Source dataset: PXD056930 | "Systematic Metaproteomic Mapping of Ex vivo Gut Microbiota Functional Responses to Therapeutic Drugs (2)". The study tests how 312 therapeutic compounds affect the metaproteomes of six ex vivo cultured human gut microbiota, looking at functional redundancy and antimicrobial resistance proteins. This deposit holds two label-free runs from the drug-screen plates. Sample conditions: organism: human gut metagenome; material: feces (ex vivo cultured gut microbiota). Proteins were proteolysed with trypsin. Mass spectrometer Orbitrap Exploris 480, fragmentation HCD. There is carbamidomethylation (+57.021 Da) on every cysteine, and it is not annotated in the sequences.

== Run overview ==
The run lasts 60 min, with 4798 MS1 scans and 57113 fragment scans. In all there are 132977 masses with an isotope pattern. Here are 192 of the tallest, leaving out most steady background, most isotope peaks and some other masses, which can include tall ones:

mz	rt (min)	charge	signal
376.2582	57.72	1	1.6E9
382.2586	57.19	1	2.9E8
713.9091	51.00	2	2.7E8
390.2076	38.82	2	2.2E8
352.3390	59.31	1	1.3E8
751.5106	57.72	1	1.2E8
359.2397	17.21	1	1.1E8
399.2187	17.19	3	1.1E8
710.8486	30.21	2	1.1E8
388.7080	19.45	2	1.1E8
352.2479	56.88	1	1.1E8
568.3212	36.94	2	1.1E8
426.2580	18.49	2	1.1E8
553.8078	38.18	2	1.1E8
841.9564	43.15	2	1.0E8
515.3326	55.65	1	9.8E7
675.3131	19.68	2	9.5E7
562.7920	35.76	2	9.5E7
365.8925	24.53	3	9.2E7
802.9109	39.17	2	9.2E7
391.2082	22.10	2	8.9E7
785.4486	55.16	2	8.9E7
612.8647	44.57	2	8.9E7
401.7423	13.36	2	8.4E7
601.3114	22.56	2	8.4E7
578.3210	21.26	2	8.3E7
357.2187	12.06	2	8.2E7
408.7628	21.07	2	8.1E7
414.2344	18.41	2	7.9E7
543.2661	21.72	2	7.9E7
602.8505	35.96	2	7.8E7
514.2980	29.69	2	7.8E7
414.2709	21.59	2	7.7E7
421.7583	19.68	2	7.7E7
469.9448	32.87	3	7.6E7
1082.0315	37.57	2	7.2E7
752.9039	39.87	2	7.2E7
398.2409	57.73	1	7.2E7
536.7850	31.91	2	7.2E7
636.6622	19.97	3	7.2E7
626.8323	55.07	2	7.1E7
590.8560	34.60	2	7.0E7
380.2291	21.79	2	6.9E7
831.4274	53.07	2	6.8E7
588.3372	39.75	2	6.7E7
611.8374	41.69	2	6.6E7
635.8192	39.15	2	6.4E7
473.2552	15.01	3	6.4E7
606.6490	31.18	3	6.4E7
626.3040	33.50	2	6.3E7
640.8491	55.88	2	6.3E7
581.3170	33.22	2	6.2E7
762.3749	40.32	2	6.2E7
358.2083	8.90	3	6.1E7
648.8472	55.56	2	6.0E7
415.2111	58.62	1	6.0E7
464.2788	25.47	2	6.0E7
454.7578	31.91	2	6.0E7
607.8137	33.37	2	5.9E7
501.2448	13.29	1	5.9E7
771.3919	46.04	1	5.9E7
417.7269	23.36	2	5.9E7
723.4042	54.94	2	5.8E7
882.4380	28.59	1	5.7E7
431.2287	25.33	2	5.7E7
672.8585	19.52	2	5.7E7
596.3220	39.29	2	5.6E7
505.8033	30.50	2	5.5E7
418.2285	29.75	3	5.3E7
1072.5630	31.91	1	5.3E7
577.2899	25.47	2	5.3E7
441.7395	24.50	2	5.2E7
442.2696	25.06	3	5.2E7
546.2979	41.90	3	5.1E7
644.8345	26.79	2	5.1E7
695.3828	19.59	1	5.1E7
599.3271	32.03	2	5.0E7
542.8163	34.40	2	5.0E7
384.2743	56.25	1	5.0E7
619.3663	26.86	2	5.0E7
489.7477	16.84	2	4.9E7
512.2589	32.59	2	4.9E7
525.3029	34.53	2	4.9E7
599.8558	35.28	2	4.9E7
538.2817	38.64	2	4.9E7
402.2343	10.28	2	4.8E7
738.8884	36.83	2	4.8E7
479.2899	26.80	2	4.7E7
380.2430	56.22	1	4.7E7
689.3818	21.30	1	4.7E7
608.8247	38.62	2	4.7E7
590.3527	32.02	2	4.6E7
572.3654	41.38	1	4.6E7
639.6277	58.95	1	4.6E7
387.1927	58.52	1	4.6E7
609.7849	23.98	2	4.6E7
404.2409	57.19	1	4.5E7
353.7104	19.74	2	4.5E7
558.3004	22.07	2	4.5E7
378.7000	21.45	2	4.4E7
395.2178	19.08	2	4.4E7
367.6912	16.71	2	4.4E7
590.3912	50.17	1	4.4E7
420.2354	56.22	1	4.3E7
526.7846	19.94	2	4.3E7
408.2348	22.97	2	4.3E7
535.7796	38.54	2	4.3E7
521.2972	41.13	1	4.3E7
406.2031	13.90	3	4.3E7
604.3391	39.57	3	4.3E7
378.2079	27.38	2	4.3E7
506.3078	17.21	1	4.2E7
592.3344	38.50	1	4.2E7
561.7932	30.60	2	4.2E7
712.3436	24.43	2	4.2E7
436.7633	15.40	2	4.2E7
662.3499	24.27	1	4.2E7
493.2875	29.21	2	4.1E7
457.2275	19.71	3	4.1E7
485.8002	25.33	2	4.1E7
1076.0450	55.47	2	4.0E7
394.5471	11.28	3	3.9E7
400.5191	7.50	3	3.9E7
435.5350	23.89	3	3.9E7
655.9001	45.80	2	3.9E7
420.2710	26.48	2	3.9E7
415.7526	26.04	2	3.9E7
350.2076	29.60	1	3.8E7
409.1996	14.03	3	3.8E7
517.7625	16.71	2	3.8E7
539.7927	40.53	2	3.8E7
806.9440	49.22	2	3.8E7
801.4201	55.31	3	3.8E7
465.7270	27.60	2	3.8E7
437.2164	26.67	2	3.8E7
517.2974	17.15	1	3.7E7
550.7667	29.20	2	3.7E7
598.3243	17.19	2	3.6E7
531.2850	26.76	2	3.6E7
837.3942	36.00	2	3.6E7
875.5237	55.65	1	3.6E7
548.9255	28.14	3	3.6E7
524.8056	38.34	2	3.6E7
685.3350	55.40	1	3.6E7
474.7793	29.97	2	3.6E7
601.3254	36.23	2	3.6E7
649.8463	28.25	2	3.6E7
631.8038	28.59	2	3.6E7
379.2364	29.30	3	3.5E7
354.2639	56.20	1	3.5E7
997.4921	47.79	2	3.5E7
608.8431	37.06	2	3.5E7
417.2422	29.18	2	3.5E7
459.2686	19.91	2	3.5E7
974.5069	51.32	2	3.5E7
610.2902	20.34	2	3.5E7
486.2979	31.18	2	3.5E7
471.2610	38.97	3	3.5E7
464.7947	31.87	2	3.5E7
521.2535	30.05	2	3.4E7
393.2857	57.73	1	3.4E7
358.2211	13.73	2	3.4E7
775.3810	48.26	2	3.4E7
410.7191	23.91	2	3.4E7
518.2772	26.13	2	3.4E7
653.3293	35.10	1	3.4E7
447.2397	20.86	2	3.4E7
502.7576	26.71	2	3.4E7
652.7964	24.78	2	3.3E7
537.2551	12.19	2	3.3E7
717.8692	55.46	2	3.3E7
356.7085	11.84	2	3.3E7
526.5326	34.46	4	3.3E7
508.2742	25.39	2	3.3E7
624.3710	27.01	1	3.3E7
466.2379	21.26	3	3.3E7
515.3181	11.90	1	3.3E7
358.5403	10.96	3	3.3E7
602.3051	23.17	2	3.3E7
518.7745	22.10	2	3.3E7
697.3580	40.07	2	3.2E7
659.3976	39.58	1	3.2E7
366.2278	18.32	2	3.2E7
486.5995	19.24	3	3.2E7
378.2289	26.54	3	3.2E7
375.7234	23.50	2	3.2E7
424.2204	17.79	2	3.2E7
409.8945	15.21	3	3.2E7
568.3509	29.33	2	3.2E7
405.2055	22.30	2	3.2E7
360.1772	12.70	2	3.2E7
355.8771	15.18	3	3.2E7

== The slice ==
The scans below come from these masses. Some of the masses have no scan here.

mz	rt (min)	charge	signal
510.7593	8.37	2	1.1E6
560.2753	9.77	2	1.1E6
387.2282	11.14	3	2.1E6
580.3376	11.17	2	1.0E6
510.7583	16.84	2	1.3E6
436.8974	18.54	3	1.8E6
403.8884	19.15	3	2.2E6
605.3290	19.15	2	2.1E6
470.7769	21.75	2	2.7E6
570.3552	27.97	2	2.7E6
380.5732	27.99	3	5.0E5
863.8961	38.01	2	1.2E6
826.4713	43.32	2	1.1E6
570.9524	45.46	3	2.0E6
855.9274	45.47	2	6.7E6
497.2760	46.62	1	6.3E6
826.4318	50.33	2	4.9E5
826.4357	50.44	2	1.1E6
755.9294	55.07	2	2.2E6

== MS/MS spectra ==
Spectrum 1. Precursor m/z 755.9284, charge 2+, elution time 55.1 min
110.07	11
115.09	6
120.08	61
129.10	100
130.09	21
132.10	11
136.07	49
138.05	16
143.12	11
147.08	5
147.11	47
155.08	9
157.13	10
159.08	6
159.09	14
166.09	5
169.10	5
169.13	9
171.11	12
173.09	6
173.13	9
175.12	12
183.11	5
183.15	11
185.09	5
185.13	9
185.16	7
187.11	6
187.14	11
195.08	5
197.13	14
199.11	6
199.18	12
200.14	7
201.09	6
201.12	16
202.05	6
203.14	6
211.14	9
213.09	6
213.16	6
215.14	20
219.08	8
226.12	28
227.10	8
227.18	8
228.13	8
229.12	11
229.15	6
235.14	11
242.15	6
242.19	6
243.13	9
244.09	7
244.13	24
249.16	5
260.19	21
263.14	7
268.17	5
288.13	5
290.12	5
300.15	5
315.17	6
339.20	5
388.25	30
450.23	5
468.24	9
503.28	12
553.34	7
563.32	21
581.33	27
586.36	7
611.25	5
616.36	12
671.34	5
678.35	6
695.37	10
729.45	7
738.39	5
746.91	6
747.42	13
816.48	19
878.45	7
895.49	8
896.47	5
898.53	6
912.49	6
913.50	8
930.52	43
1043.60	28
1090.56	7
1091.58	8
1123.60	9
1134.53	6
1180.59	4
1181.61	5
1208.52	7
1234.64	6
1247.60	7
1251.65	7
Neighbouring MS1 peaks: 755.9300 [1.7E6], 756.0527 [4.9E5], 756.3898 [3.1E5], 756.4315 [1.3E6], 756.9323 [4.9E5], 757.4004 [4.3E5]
Fragment annotation: y1-H2O at 129.10, y1-NH3 at 130.09, y1 at 147.11, a2 at 197.13, int. GAL at 242.15, y2-H2O at 242.19, int. DGA at 244.09, y2 at 260.19, int. LNS at 315.17, y4 at 388.25, b4-H2O at 450.23, b4 at 468.24, y5 at 503.28, b5-H2O at 563.32, b5 at 581.33, y6 at 616.36, b6 at 695.37, y7 at 729.45, precursor-NH3++ at 747.42, y8 at 816.48, b8 at 895.49, y9-NH3 at 913.50, y9 at 930.52, y10 at 1043.60, b10 at 1123.60, b12 at 1251.65
Rank 1: [Gln->pyro-Glu]-QLDKLNSLLDGALK, confident

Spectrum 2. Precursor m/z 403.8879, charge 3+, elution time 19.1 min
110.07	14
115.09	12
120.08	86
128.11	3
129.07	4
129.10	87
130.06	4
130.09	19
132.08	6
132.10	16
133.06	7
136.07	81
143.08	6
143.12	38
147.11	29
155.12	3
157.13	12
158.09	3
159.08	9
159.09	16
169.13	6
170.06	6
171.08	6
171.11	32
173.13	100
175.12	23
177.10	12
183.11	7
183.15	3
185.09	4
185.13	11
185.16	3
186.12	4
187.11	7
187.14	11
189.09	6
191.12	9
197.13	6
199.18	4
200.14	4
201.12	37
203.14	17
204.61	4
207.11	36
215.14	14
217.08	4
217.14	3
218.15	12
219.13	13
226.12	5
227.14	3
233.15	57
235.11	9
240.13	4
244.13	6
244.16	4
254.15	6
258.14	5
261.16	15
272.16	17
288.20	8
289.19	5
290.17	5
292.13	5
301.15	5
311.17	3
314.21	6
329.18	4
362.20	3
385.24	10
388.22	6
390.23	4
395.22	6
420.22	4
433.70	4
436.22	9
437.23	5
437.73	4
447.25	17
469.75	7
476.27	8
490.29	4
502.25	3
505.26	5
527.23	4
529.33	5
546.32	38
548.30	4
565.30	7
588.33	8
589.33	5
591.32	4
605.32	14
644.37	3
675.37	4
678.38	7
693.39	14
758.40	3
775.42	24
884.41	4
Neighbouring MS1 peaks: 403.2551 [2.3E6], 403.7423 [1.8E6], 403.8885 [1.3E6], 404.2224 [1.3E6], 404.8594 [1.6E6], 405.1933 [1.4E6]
Fragment annotation: y1-H2O at 129.10, y1-NH3 at 130.09, imm(Y) at 136.07, y1 at 147.11, a2 at 173.13, b2-H2O at 183.11, b2 at 201.12, y2-NH3 at 244.13, a3 at 244.16, b3-H2O at 254.15, b3 at 272.16, int. AYG at 292.13, y3 at 362.20, y7++ at 388.22, y8++ at 469.75, y4 at 490.29, y9++ at 505.26, b6 at 605.32, y7-NH3 at 758.40, y7 at 775.42
Rank 1: SLAYGLDKTNK, confident

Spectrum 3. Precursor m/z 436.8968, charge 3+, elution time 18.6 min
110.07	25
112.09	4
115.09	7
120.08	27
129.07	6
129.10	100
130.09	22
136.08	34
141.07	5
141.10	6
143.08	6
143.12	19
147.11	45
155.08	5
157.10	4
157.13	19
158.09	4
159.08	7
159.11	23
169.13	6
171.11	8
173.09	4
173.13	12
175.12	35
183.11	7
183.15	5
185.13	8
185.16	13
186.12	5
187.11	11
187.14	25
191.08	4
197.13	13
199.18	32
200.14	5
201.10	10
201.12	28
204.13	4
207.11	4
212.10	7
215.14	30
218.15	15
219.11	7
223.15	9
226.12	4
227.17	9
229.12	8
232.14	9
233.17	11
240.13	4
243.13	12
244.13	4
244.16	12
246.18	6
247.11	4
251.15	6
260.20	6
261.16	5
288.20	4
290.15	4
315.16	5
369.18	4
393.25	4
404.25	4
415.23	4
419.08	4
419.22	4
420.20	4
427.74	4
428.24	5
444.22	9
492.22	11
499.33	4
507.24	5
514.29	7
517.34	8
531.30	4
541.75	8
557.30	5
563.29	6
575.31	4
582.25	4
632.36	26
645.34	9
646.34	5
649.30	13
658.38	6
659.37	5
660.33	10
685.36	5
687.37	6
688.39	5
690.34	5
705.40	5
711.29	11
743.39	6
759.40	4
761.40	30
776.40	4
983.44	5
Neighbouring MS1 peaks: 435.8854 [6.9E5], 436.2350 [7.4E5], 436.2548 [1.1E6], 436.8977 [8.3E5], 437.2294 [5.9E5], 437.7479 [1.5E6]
Fragment annotation: imm(R-NH3) at 112.09, imm(Y) at 136.08, y1-NH3 at 158.09, y1 at 175.12, a2 at 199.18, b2 at 227.17, y2 at 290.15, y6++ at 420.20, y8++ at 492.22, y9++ at 541.75, y4 at 582.25, y5 at 711.29, y8 at 983.44
Rank 1: IIVGSKEEYDR, confident

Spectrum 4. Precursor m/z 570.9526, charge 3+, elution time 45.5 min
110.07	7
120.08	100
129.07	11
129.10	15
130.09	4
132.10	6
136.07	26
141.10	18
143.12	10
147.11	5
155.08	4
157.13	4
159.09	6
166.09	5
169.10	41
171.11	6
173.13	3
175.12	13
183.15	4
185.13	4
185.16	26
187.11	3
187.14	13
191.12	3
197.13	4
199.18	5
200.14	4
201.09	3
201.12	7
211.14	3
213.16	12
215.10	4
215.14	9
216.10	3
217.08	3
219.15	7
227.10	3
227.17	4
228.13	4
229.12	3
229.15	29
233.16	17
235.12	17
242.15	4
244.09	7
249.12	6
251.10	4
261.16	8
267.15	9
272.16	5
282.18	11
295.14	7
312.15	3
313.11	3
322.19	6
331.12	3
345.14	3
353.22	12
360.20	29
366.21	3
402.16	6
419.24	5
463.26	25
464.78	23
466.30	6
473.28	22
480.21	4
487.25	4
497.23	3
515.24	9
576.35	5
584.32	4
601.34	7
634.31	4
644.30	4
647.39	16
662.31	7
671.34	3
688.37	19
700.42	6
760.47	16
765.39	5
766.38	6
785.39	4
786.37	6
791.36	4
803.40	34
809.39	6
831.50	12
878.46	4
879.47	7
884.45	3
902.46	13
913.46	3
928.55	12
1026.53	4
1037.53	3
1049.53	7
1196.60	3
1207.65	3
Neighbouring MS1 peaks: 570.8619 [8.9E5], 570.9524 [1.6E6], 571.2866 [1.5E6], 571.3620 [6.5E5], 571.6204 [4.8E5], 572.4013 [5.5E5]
Fragment annotation: imm(F) at 120.08, b2 at 129.07, y1 at 175.12, a3 at 216.10, b3 at 244.09, int. TGI at 272.16, int. DSQ-H2O at 313.11, int. DSQ at 331.12, b4 at 345.14, y3 at 360.20, b5 at 402.16, y4 at 473.28, a6 at 487.25, b6-H2O at 497.23, b6 at 515.24, y5 at 601.34, a7 at 634.31, b7-H2O at 644.30, b7 at 662.31, y6-NH3 at 671.34, y6 at 688.37, y7-H2O at 785.39, y7-NH3 at 786.37, y7 at 803.40, b8 at 809.39, y8-H2O at 884.45, y8 at 902.46, y9 at 1049.53, y10 at 1196.60
Rank 1: AGDTGIFFVDSQLGQR, confident

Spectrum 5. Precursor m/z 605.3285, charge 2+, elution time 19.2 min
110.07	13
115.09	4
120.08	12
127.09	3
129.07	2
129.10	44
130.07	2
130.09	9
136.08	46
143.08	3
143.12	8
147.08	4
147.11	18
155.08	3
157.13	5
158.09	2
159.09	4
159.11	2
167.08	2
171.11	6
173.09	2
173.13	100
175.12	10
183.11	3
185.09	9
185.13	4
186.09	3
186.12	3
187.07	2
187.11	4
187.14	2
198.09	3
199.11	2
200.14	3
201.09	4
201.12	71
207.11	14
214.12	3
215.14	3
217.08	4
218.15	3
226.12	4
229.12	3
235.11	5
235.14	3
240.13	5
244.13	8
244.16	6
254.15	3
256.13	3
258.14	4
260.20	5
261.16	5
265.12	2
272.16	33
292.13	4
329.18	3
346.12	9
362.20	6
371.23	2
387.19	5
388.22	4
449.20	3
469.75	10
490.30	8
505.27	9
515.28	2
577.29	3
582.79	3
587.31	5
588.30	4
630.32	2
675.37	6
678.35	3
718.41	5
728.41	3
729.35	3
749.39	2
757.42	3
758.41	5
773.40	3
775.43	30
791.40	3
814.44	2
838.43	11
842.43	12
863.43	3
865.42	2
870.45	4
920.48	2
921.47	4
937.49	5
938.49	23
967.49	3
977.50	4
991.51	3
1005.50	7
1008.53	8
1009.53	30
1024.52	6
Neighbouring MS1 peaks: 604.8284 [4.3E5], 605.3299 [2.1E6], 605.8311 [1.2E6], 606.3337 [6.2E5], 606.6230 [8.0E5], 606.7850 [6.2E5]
The same neutral mass as scan 2, at another charge and at about the same time. Recurring here: that scan's b3, y1, y3, y4, y7, y7++, y8++ and y9++.
Fragment annotation: y1-H2O at 129.10, y1-NH3 at 130.09, imm(Y) at 136.08, int. GL-CO at 143.12, y1 at 147.11, int. LA-CO at 157.13, int. GL at 171.11, a2 at 173.13, b2-H2O at 183.11, int. LA at 185.13, b2 at 201.12, int. AY-CO at 207.11, int. LD at 229.12, int. AY at 235.11, y2-NH3 at 244.13, a3 at 244.16, b3-H2O at 254.15, y2 at 261.16, b3 at 272.16, int. AYG at 292.13, y3 at 362.20, y7++ at 388.22, int. YGLD at 449.20, y8++ at 469.75, y4 at 490.30, y9++ at 505.27, y5-NH3 at 588.30, y6 at 718.41, y7-H2O at 757.42, y7-NH3 at 758.41, y7 at 775.43, y8-H2O at 920.48, y8-NH3 at 921.47, y8 at 938.49, y9 at 1009.53
Rank 1: SLAYGLDKTNK, confident

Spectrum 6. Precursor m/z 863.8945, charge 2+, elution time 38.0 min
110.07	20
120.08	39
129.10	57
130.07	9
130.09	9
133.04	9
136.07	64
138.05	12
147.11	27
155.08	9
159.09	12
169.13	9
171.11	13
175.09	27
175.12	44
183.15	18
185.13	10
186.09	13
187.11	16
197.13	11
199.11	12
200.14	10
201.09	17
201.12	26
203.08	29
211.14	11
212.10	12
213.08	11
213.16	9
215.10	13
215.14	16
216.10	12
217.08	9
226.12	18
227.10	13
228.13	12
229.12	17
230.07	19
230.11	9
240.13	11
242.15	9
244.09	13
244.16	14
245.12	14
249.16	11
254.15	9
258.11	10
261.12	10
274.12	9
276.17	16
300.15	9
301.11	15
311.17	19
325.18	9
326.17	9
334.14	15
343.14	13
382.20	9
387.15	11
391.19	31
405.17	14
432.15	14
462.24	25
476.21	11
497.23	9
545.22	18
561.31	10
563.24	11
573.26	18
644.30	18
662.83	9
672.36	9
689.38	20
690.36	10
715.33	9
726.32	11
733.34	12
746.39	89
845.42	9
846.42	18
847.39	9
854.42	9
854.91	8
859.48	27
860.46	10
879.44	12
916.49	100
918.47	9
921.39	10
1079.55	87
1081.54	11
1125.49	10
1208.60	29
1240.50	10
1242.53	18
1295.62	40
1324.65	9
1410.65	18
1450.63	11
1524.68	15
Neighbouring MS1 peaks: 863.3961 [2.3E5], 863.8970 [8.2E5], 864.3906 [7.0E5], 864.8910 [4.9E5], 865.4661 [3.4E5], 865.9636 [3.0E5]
Fragment annotation: no assignments
Rank 1: no confident match

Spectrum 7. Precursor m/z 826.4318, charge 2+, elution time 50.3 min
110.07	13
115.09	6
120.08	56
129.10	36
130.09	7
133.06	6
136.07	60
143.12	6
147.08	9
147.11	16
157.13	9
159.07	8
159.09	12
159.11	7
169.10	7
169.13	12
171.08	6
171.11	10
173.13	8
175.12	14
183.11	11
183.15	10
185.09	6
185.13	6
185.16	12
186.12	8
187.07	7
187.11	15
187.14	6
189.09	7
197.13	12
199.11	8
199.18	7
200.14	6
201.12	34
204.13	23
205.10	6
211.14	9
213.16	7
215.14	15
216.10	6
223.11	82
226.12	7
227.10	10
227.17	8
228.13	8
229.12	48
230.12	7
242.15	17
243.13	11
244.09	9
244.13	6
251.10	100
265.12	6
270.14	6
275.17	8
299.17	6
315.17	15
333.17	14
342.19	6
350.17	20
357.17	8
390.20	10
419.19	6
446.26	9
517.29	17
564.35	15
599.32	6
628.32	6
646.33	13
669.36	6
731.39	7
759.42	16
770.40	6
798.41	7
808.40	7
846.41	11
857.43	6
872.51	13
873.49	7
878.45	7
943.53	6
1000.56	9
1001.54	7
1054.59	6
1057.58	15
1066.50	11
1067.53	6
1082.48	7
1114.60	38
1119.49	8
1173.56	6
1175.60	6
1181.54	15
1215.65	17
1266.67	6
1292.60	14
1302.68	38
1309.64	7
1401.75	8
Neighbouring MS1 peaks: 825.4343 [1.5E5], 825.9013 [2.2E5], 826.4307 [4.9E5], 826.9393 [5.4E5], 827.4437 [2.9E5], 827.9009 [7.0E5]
Fragment annotation: y1-H2O at 129.10, y1-NH3 at 130.09, imm(Y) at 136.07, y1 at 147.11, int. AL-CO at 157.13, int. TG at 159.07, int. ST-H2O at 171.08, int. AL at 185.13, y2-H2O at 186.12, int. EG at 187.07, y2-NH3 at 187.11, int. ST at 189.09, int. LL-CO at 199.18, y2 at 204.13, int. LE-CO at 215.14, int. TGG at 216.10, a2 at 223.11, int. LL at 227.17, int. GAL at 242.15, int. LE at 243.13, b2 at 251.10, int. GGAL at 299.17, y3-H2O at 315.17, y3 at 333.17, b3 at 350.17, b4-H2O at 419.19, y4 at 446.26, y5 at 517.29, y13-H2O++ at 599.32, y6-H2O at 628.32, y6 at 646.33, y7 at 759.42, y8 at 872.51, y9 at 943.53, y10 at 1000.56, y11 at 1057.58, y12 at 1114.60, y13 at 1215.65, y14 at 1302.68, y15 at 1401.75
Rank 1: SYVSTGGGALLEAIEGK, confident

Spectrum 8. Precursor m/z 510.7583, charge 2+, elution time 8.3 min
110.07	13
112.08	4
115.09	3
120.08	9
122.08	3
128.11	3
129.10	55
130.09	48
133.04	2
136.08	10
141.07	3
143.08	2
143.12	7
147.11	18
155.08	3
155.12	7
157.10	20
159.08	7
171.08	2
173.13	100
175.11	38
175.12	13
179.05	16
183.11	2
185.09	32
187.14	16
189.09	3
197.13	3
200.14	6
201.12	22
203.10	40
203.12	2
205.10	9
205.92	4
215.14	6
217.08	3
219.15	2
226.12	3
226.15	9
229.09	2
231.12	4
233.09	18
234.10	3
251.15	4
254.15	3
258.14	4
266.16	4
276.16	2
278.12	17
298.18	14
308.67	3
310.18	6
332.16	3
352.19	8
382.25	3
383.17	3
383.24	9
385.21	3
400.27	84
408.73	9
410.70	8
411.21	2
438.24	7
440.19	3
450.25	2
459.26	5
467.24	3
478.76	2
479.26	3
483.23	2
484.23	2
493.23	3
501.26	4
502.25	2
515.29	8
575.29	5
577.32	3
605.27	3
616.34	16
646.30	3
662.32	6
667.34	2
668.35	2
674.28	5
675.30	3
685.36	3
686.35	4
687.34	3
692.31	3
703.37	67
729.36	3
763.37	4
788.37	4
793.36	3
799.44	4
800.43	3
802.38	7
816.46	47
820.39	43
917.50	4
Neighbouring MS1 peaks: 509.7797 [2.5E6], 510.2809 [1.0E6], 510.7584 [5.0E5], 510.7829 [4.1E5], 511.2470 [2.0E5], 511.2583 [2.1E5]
Fragment annotation: imm(H) at 110.07, y1-H2O at 129.10, y1-NH3 at 130.09, imm(Y) at 136.08, y1 at 147.11, a2 at 173.13, b2-H2O at 183.11, b2 at 201.12, b3 at 258.14, y2 at 310.18, int. GTSH at 383.17, y8++ at 410.70, y4 at 438.24, y9++ at 467.24, precursor-NH3++ at 502.25, y5 at 575.29, y6 at 662.32, y7 at 763.37, y8-H2O at 802.38, y8 at 820.39
Rank 1: SIGTSHGAYK, confident

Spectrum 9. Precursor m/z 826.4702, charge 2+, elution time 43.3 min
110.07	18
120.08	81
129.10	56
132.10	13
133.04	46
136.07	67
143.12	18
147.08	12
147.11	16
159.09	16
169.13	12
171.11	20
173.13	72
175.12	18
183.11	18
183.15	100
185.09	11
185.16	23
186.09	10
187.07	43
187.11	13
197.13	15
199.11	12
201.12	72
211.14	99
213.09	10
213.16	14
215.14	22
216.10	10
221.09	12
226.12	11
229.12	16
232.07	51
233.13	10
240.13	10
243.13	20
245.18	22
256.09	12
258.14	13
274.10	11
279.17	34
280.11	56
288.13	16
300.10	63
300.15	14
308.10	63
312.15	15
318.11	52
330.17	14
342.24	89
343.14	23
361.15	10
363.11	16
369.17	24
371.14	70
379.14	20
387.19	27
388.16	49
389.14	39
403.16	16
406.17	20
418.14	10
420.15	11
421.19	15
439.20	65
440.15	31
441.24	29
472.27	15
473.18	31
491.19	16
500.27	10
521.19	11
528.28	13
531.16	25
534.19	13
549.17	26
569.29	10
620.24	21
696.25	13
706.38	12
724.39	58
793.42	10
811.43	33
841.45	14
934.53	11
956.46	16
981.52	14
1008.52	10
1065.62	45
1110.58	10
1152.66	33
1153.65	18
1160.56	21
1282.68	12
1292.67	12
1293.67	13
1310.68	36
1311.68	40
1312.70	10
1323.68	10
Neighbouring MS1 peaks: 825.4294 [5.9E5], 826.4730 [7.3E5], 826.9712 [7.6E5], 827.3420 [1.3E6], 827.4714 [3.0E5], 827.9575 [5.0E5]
Fragment annotation: y1 at 132.10, a2 at 173.13, b2-H2O at 183.11, b2 at 201.12, y2 at 245.18, b3-H2O at 312.15, b3 at 330.17, y3 at 342.24, b4-H2O at 369.17, b4 at 387.19, a5 at 472.27, b5 at 500.27, b6-H2O at 569.29, y10 at 1065.62, y11 at 1152.66, b13-H2O at 1292.67, b13-NH3 at 1293.67, b13 at 1310.68, b13 13C at 1311.68
Rank 1: SLEGLSPTNKPSVPIL, confident

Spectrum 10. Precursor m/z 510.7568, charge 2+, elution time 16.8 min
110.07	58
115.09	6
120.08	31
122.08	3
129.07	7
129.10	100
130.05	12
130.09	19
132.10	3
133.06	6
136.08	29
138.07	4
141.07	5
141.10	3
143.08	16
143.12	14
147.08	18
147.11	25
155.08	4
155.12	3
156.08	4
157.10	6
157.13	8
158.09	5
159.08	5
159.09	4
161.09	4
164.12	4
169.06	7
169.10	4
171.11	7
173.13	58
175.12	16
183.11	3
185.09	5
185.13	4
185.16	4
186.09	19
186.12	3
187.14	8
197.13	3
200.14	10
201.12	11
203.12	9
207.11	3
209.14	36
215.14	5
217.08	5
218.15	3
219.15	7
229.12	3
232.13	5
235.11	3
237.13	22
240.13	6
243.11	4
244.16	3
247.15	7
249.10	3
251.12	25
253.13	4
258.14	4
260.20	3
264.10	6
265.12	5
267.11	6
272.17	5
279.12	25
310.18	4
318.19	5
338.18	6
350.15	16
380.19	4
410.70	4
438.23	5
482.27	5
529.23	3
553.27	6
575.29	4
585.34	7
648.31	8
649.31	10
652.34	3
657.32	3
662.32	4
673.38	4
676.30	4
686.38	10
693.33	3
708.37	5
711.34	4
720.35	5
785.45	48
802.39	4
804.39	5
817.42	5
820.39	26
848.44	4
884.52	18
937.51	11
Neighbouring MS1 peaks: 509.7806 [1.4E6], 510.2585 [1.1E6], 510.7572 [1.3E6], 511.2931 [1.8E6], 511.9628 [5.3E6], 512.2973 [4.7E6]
Same precursor as scan 8, but 9 min later. Recurring here: scan 8's b3, y1, y2, y4, y5, y6, y8 and y8++.
Fragment annotation: imm(H) at 110.07, y1-H2O at 129.10, y1-NH3 at 130.09, imm(Y) at 136.08, y1 at 147.11, a2 at 173.13, b2-H2O at 183.11, b2 at 201.12, b3-H2O at 240.13, b3 at 258.14, y2 at 310.18, y8++ at 410.70, y4 at 438.23, y5 at 575.29, y6 at 662.32, b8-H2O at 693.33, b8 at 711.34, y8-H2O at 802.39, y8 at 820.39
Rank 1: SIGTSHGAYK, confident

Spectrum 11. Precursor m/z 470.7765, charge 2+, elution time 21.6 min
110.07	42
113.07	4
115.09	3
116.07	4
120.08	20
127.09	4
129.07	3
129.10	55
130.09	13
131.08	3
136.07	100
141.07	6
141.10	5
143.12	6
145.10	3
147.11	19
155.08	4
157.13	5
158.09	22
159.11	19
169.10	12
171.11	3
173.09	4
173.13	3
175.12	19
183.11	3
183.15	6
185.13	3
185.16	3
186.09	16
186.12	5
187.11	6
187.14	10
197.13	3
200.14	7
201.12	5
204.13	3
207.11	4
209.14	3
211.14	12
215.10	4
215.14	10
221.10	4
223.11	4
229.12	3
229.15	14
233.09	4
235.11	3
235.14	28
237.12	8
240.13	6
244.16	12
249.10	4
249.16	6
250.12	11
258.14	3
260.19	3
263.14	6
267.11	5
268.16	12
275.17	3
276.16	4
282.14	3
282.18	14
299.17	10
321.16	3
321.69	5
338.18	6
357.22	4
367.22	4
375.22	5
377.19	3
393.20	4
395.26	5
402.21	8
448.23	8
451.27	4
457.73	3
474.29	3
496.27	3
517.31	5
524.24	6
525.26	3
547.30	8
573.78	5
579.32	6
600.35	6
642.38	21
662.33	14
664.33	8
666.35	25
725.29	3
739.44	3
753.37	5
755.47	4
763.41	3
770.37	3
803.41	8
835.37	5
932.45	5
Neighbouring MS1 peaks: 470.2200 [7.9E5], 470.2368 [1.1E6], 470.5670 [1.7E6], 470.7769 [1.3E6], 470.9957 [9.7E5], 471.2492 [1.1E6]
Fragment annotation: y1-H2O at 129.10, y1-NH3 at 130.09, y1 at 147.11, a2 at 158.09, b2 at 186.09, y2-H2O at 258.14, y2 at 276.16, b3-NH3 at 282.14, b3 at 299.17, y6++ at 321.69, y3 at 375.22, y4 at 474.29, y6 at 642.38
Rank 1: NALPAVVEK, probable

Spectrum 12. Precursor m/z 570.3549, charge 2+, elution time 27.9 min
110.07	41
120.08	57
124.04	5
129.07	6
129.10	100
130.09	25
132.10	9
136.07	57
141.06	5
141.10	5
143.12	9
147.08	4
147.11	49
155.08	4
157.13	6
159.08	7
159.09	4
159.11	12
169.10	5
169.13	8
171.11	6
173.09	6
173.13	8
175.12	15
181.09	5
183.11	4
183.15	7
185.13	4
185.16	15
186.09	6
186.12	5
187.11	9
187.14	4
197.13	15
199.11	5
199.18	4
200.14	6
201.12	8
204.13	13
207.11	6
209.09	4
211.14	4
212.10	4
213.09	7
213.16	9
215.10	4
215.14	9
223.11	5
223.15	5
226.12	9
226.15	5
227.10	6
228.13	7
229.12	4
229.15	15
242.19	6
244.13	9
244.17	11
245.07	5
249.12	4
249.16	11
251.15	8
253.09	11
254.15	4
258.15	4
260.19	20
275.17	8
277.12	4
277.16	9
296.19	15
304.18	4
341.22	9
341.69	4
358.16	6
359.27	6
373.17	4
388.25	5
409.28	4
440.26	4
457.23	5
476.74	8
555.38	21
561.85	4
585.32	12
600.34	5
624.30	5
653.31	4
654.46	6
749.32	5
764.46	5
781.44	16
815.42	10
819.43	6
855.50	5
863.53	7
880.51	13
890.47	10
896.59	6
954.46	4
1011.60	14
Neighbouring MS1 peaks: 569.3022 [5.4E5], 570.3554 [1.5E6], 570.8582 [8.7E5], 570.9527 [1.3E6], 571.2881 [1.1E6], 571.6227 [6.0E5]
Fragment annotation: y1-H2O at 129.10, y1-NH3 at 130.09, y1 at 147.11, b2-H2O at 226.12, b2-NH3 at 227.10, y2-H2O at 242.19, b2 at 244.13, y2 at 260.19, int. VPV at 296.19, b6++ at 341.69, int. DEI at 358.16, y3 at 359.27, b3 at 373.17, int. DEIV at 457.23, y5 at 555.38, precursor-NH3++ at 561.85, b5 at 585.32, y6 at 654.46, b7 at 781.44, b8 at 880.51, y8 at 896.59, y9 at 1011.60
Rank 1: KDEIVPVVIK, confident

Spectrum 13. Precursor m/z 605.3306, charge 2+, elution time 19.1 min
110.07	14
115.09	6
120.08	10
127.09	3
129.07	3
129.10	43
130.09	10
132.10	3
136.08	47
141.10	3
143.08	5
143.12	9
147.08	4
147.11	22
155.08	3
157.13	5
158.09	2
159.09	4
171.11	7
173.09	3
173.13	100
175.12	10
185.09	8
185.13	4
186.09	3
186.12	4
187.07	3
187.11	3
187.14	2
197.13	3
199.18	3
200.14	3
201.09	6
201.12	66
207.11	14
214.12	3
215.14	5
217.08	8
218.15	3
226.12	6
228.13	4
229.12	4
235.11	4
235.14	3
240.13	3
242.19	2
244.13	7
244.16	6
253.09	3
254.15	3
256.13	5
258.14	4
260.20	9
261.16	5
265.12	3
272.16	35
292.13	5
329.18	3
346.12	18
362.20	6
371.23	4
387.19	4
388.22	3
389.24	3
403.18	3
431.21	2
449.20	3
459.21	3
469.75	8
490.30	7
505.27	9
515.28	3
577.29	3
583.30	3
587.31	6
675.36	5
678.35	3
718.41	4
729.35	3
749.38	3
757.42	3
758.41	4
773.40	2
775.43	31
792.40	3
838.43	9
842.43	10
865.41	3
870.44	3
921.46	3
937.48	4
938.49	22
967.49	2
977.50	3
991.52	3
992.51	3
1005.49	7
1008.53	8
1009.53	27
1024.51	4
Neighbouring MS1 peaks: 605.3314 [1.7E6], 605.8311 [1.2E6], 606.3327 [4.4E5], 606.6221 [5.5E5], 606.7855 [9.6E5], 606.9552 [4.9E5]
Same precursor as scan 5 and at about the same time. Shared peaks include that scan's y4, y6, y7, y7++, y8, y8++, y9 and y9++.
Fragment annotation: y1-H2O at 129.10, y1-NH3 at 130.09, imm(Y) at 136.08, int. GL-CO at 143.12, y1 at 147.11, int. LA-CO at 157.13, int. GL at 171.11, a2 at 173.13, int. LA at 185.13, b2 at 201.12, int. AY-CO at 207.11, int. LD at 229.12, int. AY at 235.11, y2-NH3 at 244.13, a3 at 244.16, b3-H2O at 254.15, y2 at 261.16, b3 at 272.16, int. AYG at 292.13, y3 at 362.20, y7++ at 388.22, int. YGLD at 449.20, y8++ at 469.75, y4 at 490.30, y9++ at 505.27, y6 at 718.41, y7-H2O at 757.42, y7 at 775.43, y8-NH3 at 921.46, y8 at 938.49, y9-H2O at 991.52, y9-NH3 at 992.51, y9 at 1009.53
Rank 1: SLAYGLDKTNK, confident

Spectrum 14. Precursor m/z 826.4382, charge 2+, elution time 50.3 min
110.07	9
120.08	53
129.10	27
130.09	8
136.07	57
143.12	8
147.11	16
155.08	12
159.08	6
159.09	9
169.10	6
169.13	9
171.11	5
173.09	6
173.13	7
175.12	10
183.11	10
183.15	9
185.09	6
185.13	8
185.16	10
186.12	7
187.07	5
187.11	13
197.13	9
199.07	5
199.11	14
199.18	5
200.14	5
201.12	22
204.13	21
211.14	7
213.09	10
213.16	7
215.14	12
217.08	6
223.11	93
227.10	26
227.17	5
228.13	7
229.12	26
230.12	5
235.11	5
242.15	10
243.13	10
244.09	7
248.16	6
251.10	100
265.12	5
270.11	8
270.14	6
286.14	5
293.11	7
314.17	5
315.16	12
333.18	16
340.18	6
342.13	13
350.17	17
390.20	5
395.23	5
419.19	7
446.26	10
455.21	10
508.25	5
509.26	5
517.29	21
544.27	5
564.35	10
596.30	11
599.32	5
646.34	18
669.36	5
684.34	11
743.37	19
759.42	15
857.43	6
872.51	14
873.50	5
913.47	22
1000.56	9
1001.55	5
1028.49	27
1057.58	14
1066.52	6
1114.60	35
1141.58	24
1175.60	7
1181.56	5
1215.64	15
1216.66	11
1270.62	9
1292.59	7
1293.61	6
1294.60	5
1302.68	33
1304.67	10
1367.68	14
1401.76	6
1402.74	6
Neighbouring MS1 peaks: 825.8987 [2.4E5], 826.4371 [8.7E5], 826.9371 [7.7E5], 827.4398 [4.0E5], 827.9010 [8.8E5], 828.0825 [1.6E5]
The same precursor as scan 7 and at about the same time. Shared peaks include scan 7's y7, y8, y10, y11, y12, y13, y14 and y15.
Fragment annotation: y1-H2O at 129.10, y1-NH3 at 130.09, imm(Y) at 136.07, y1 at 147.11, int. TG at 159.08, int. AL at 185.13, y2-H2O at 186.12, int. EG at 187.07, y2-NH3 at 187.11, int. LL-CO at 199.18, y2 at 204.13, int. LE-CO at 215.14, a2 at 223.11, int. LL at 227.17, int. GAL at 242.15, int. LE at 243.13, b2 at 251.10, int. LEA at 314.17, y3-H2O at 315.16, y3 at 333.18, b3 at 350.17, b4-H2O at 419.19, y4 at 446.26, y5 at 517.29, y13-H2O++ at 599.32, y6 at 646.34, y7 at 759.42, y8 at 872.51, y10 at 1000.56, y11 at 1057.58, y12 at 1114.60, y13 at 1215.64, y14 at 1302.68, y15 at 1401.76
Rank 1: SYVSTGGGALLEAIEGK, probable

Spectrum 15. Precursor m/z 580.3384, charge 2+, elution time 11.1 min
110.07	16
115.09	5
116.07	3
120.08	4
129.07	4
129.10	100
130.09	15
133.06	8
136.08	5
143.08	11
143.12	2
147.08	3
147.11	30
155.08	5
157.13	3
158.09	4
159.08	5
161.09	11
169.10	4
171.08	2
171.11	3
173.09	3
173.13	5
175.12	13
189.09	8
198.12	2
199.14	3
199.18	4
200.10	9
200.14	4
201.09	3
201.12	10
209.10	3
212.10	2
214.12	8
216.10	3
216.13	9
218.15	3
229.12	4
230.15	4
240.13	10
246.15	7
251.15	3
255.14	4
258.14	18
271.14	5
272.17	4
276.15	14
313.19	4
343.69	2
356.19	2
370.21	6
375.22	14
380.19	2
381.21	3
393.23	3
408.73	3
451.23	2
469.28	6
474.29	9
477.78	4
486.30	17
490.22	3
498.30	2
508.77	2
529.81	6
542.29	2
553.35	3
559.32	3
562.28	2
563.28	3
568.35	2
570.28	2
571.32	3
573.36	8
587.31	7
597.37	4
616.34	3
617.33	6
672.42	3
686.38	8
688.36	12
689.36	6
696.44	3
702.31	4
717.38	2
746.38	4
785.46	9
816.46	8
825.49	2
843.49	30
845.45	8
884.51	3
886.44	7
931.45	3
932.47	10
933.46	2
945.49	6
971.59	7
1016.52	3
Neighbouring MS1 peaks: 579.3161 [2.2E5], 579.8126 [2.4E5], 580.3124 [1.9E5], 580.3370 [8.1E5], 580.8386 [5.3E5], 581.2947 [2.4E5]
Fragment annotation: y1-H2O at 129.10, y1-NH3 at 130.09, y1 at 147.11, a2 at 161.09, b2-H2O at 171.08, b2 at 189.09, y2-H2O at 258.14, int. GNV at 271.14, y2 at 276.15, int. NVV at 313.19, b7++ at 343.69, b4-H2O at 356.19, y3 at 375.22, b8++ at 393.23, y4 at 474.29, y9-NH3++ at 477.78, y9++ at 486.30, y10++ at 529.81, a6 at 559.32, b6-NH3 at 570.28, y5 at 573.36, b6 at 587.31, y6 at 672.42, b7 at 686.38, b8 at 785.46, y8-H2O at 825.49, y8 at 843.49, b9 at 884.51, y9 at 971.59
Rank 1: TSKGNVVVVEK, confident

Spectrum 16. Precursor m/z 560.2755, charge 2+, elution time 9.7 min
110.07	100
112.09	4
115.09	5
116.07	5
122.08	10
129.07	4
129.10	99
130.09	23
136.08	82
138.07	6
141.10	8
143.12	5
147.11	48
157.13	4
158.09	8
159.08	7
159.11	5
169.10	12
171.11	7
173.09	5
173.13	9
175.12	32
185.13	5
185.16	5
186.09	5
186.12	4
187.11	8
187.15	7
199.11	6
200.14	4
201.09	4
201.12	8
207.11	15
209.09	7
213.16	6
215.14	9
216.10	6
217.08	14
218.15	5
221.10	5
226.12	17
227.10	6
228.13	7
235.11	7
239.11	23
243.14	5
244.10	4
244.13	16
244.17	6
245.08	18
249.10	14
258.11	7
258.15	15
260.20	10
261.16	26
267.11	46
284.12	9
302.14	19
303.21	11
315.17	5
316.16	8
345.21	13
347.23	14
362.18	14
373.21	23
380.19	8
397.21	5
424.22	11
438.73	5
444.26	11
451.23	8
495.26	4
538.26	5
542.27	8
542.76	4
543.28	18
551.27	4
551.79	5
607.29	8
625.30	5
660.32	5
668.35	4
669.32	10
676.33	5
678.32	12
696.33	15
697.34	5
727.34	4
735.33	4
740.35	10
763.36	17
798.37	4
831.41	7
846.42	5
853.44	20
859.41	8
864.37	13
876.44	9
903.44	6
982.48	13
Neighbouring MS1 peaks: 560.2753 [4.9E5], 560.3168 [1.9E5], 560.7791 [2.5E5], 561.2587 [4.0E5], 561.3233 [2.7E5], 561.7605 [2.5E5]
Fragment annotation: imm(H) at 110.07, y1-H2O at 129.10, y1-NH3 at 130.09, imm(Y) at 136.08, y1 at 147.11, int. LA-CO at 157.13, int. AS at 159.08, int. LA at 185.13, int. AY-CO at 207.11, int. AY at 235.11, a2 at 239.11, y2-NH3 at 244.13, b2-H2O at 249.10, y2 at 261.16, b2 at 267.11, b3-H2O at 362.18, b3 at 380.19, y3 at 424.22, b4 at 451.23, y4 at 495.26, b5 at 538.26, precursor-H2O++ at 551.27, b6-H2O at 607.29, b6 at 625.30, y6 at 669.32, b7-H2O at 678.32, b7 at 696.33, y7 at 740.35, y8 at 853.44, b8 at 859.41, y9 at 982.48
Rank 1: HELASSAYNK, confident

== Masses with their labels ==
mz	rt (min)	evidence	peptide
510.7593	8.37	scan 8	SIGTSHGAYK
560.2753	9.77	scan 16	HELASSAYNK
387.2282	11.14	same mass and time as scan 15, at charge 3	TSKGNVVVVEK
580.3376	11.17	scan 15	TSKGNVVVVEK
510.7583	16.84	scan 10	SIGTSHGAYK
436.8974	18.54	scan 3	IIVGSKEEYDR
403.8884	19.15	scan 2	SLAYGLDKTNK
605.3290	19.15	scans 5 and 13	SLAYGLDKTNK
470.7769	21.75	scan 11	NALPAVVEK
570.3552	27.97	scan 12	KDEIVPVVIK
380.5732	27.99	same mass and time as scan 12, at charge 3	KDEIVPVVIK
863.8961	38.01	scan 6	unknown
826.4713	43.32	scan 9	SLEGLSPTNKPSVPIL
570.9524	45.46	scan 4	AGDTGIFFVDSQLGQR
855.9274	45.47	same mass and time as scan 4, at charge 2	AGDTGIFFVDSQLGQR
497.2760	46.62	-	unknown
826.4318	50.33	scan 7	SYVSTGGGALLEAIEGK
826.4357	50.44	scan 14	SYVSTGGGALLEAIEGK
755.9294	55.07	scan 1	[Gln->pyro-Glu]-QLDKLNSLLDGALK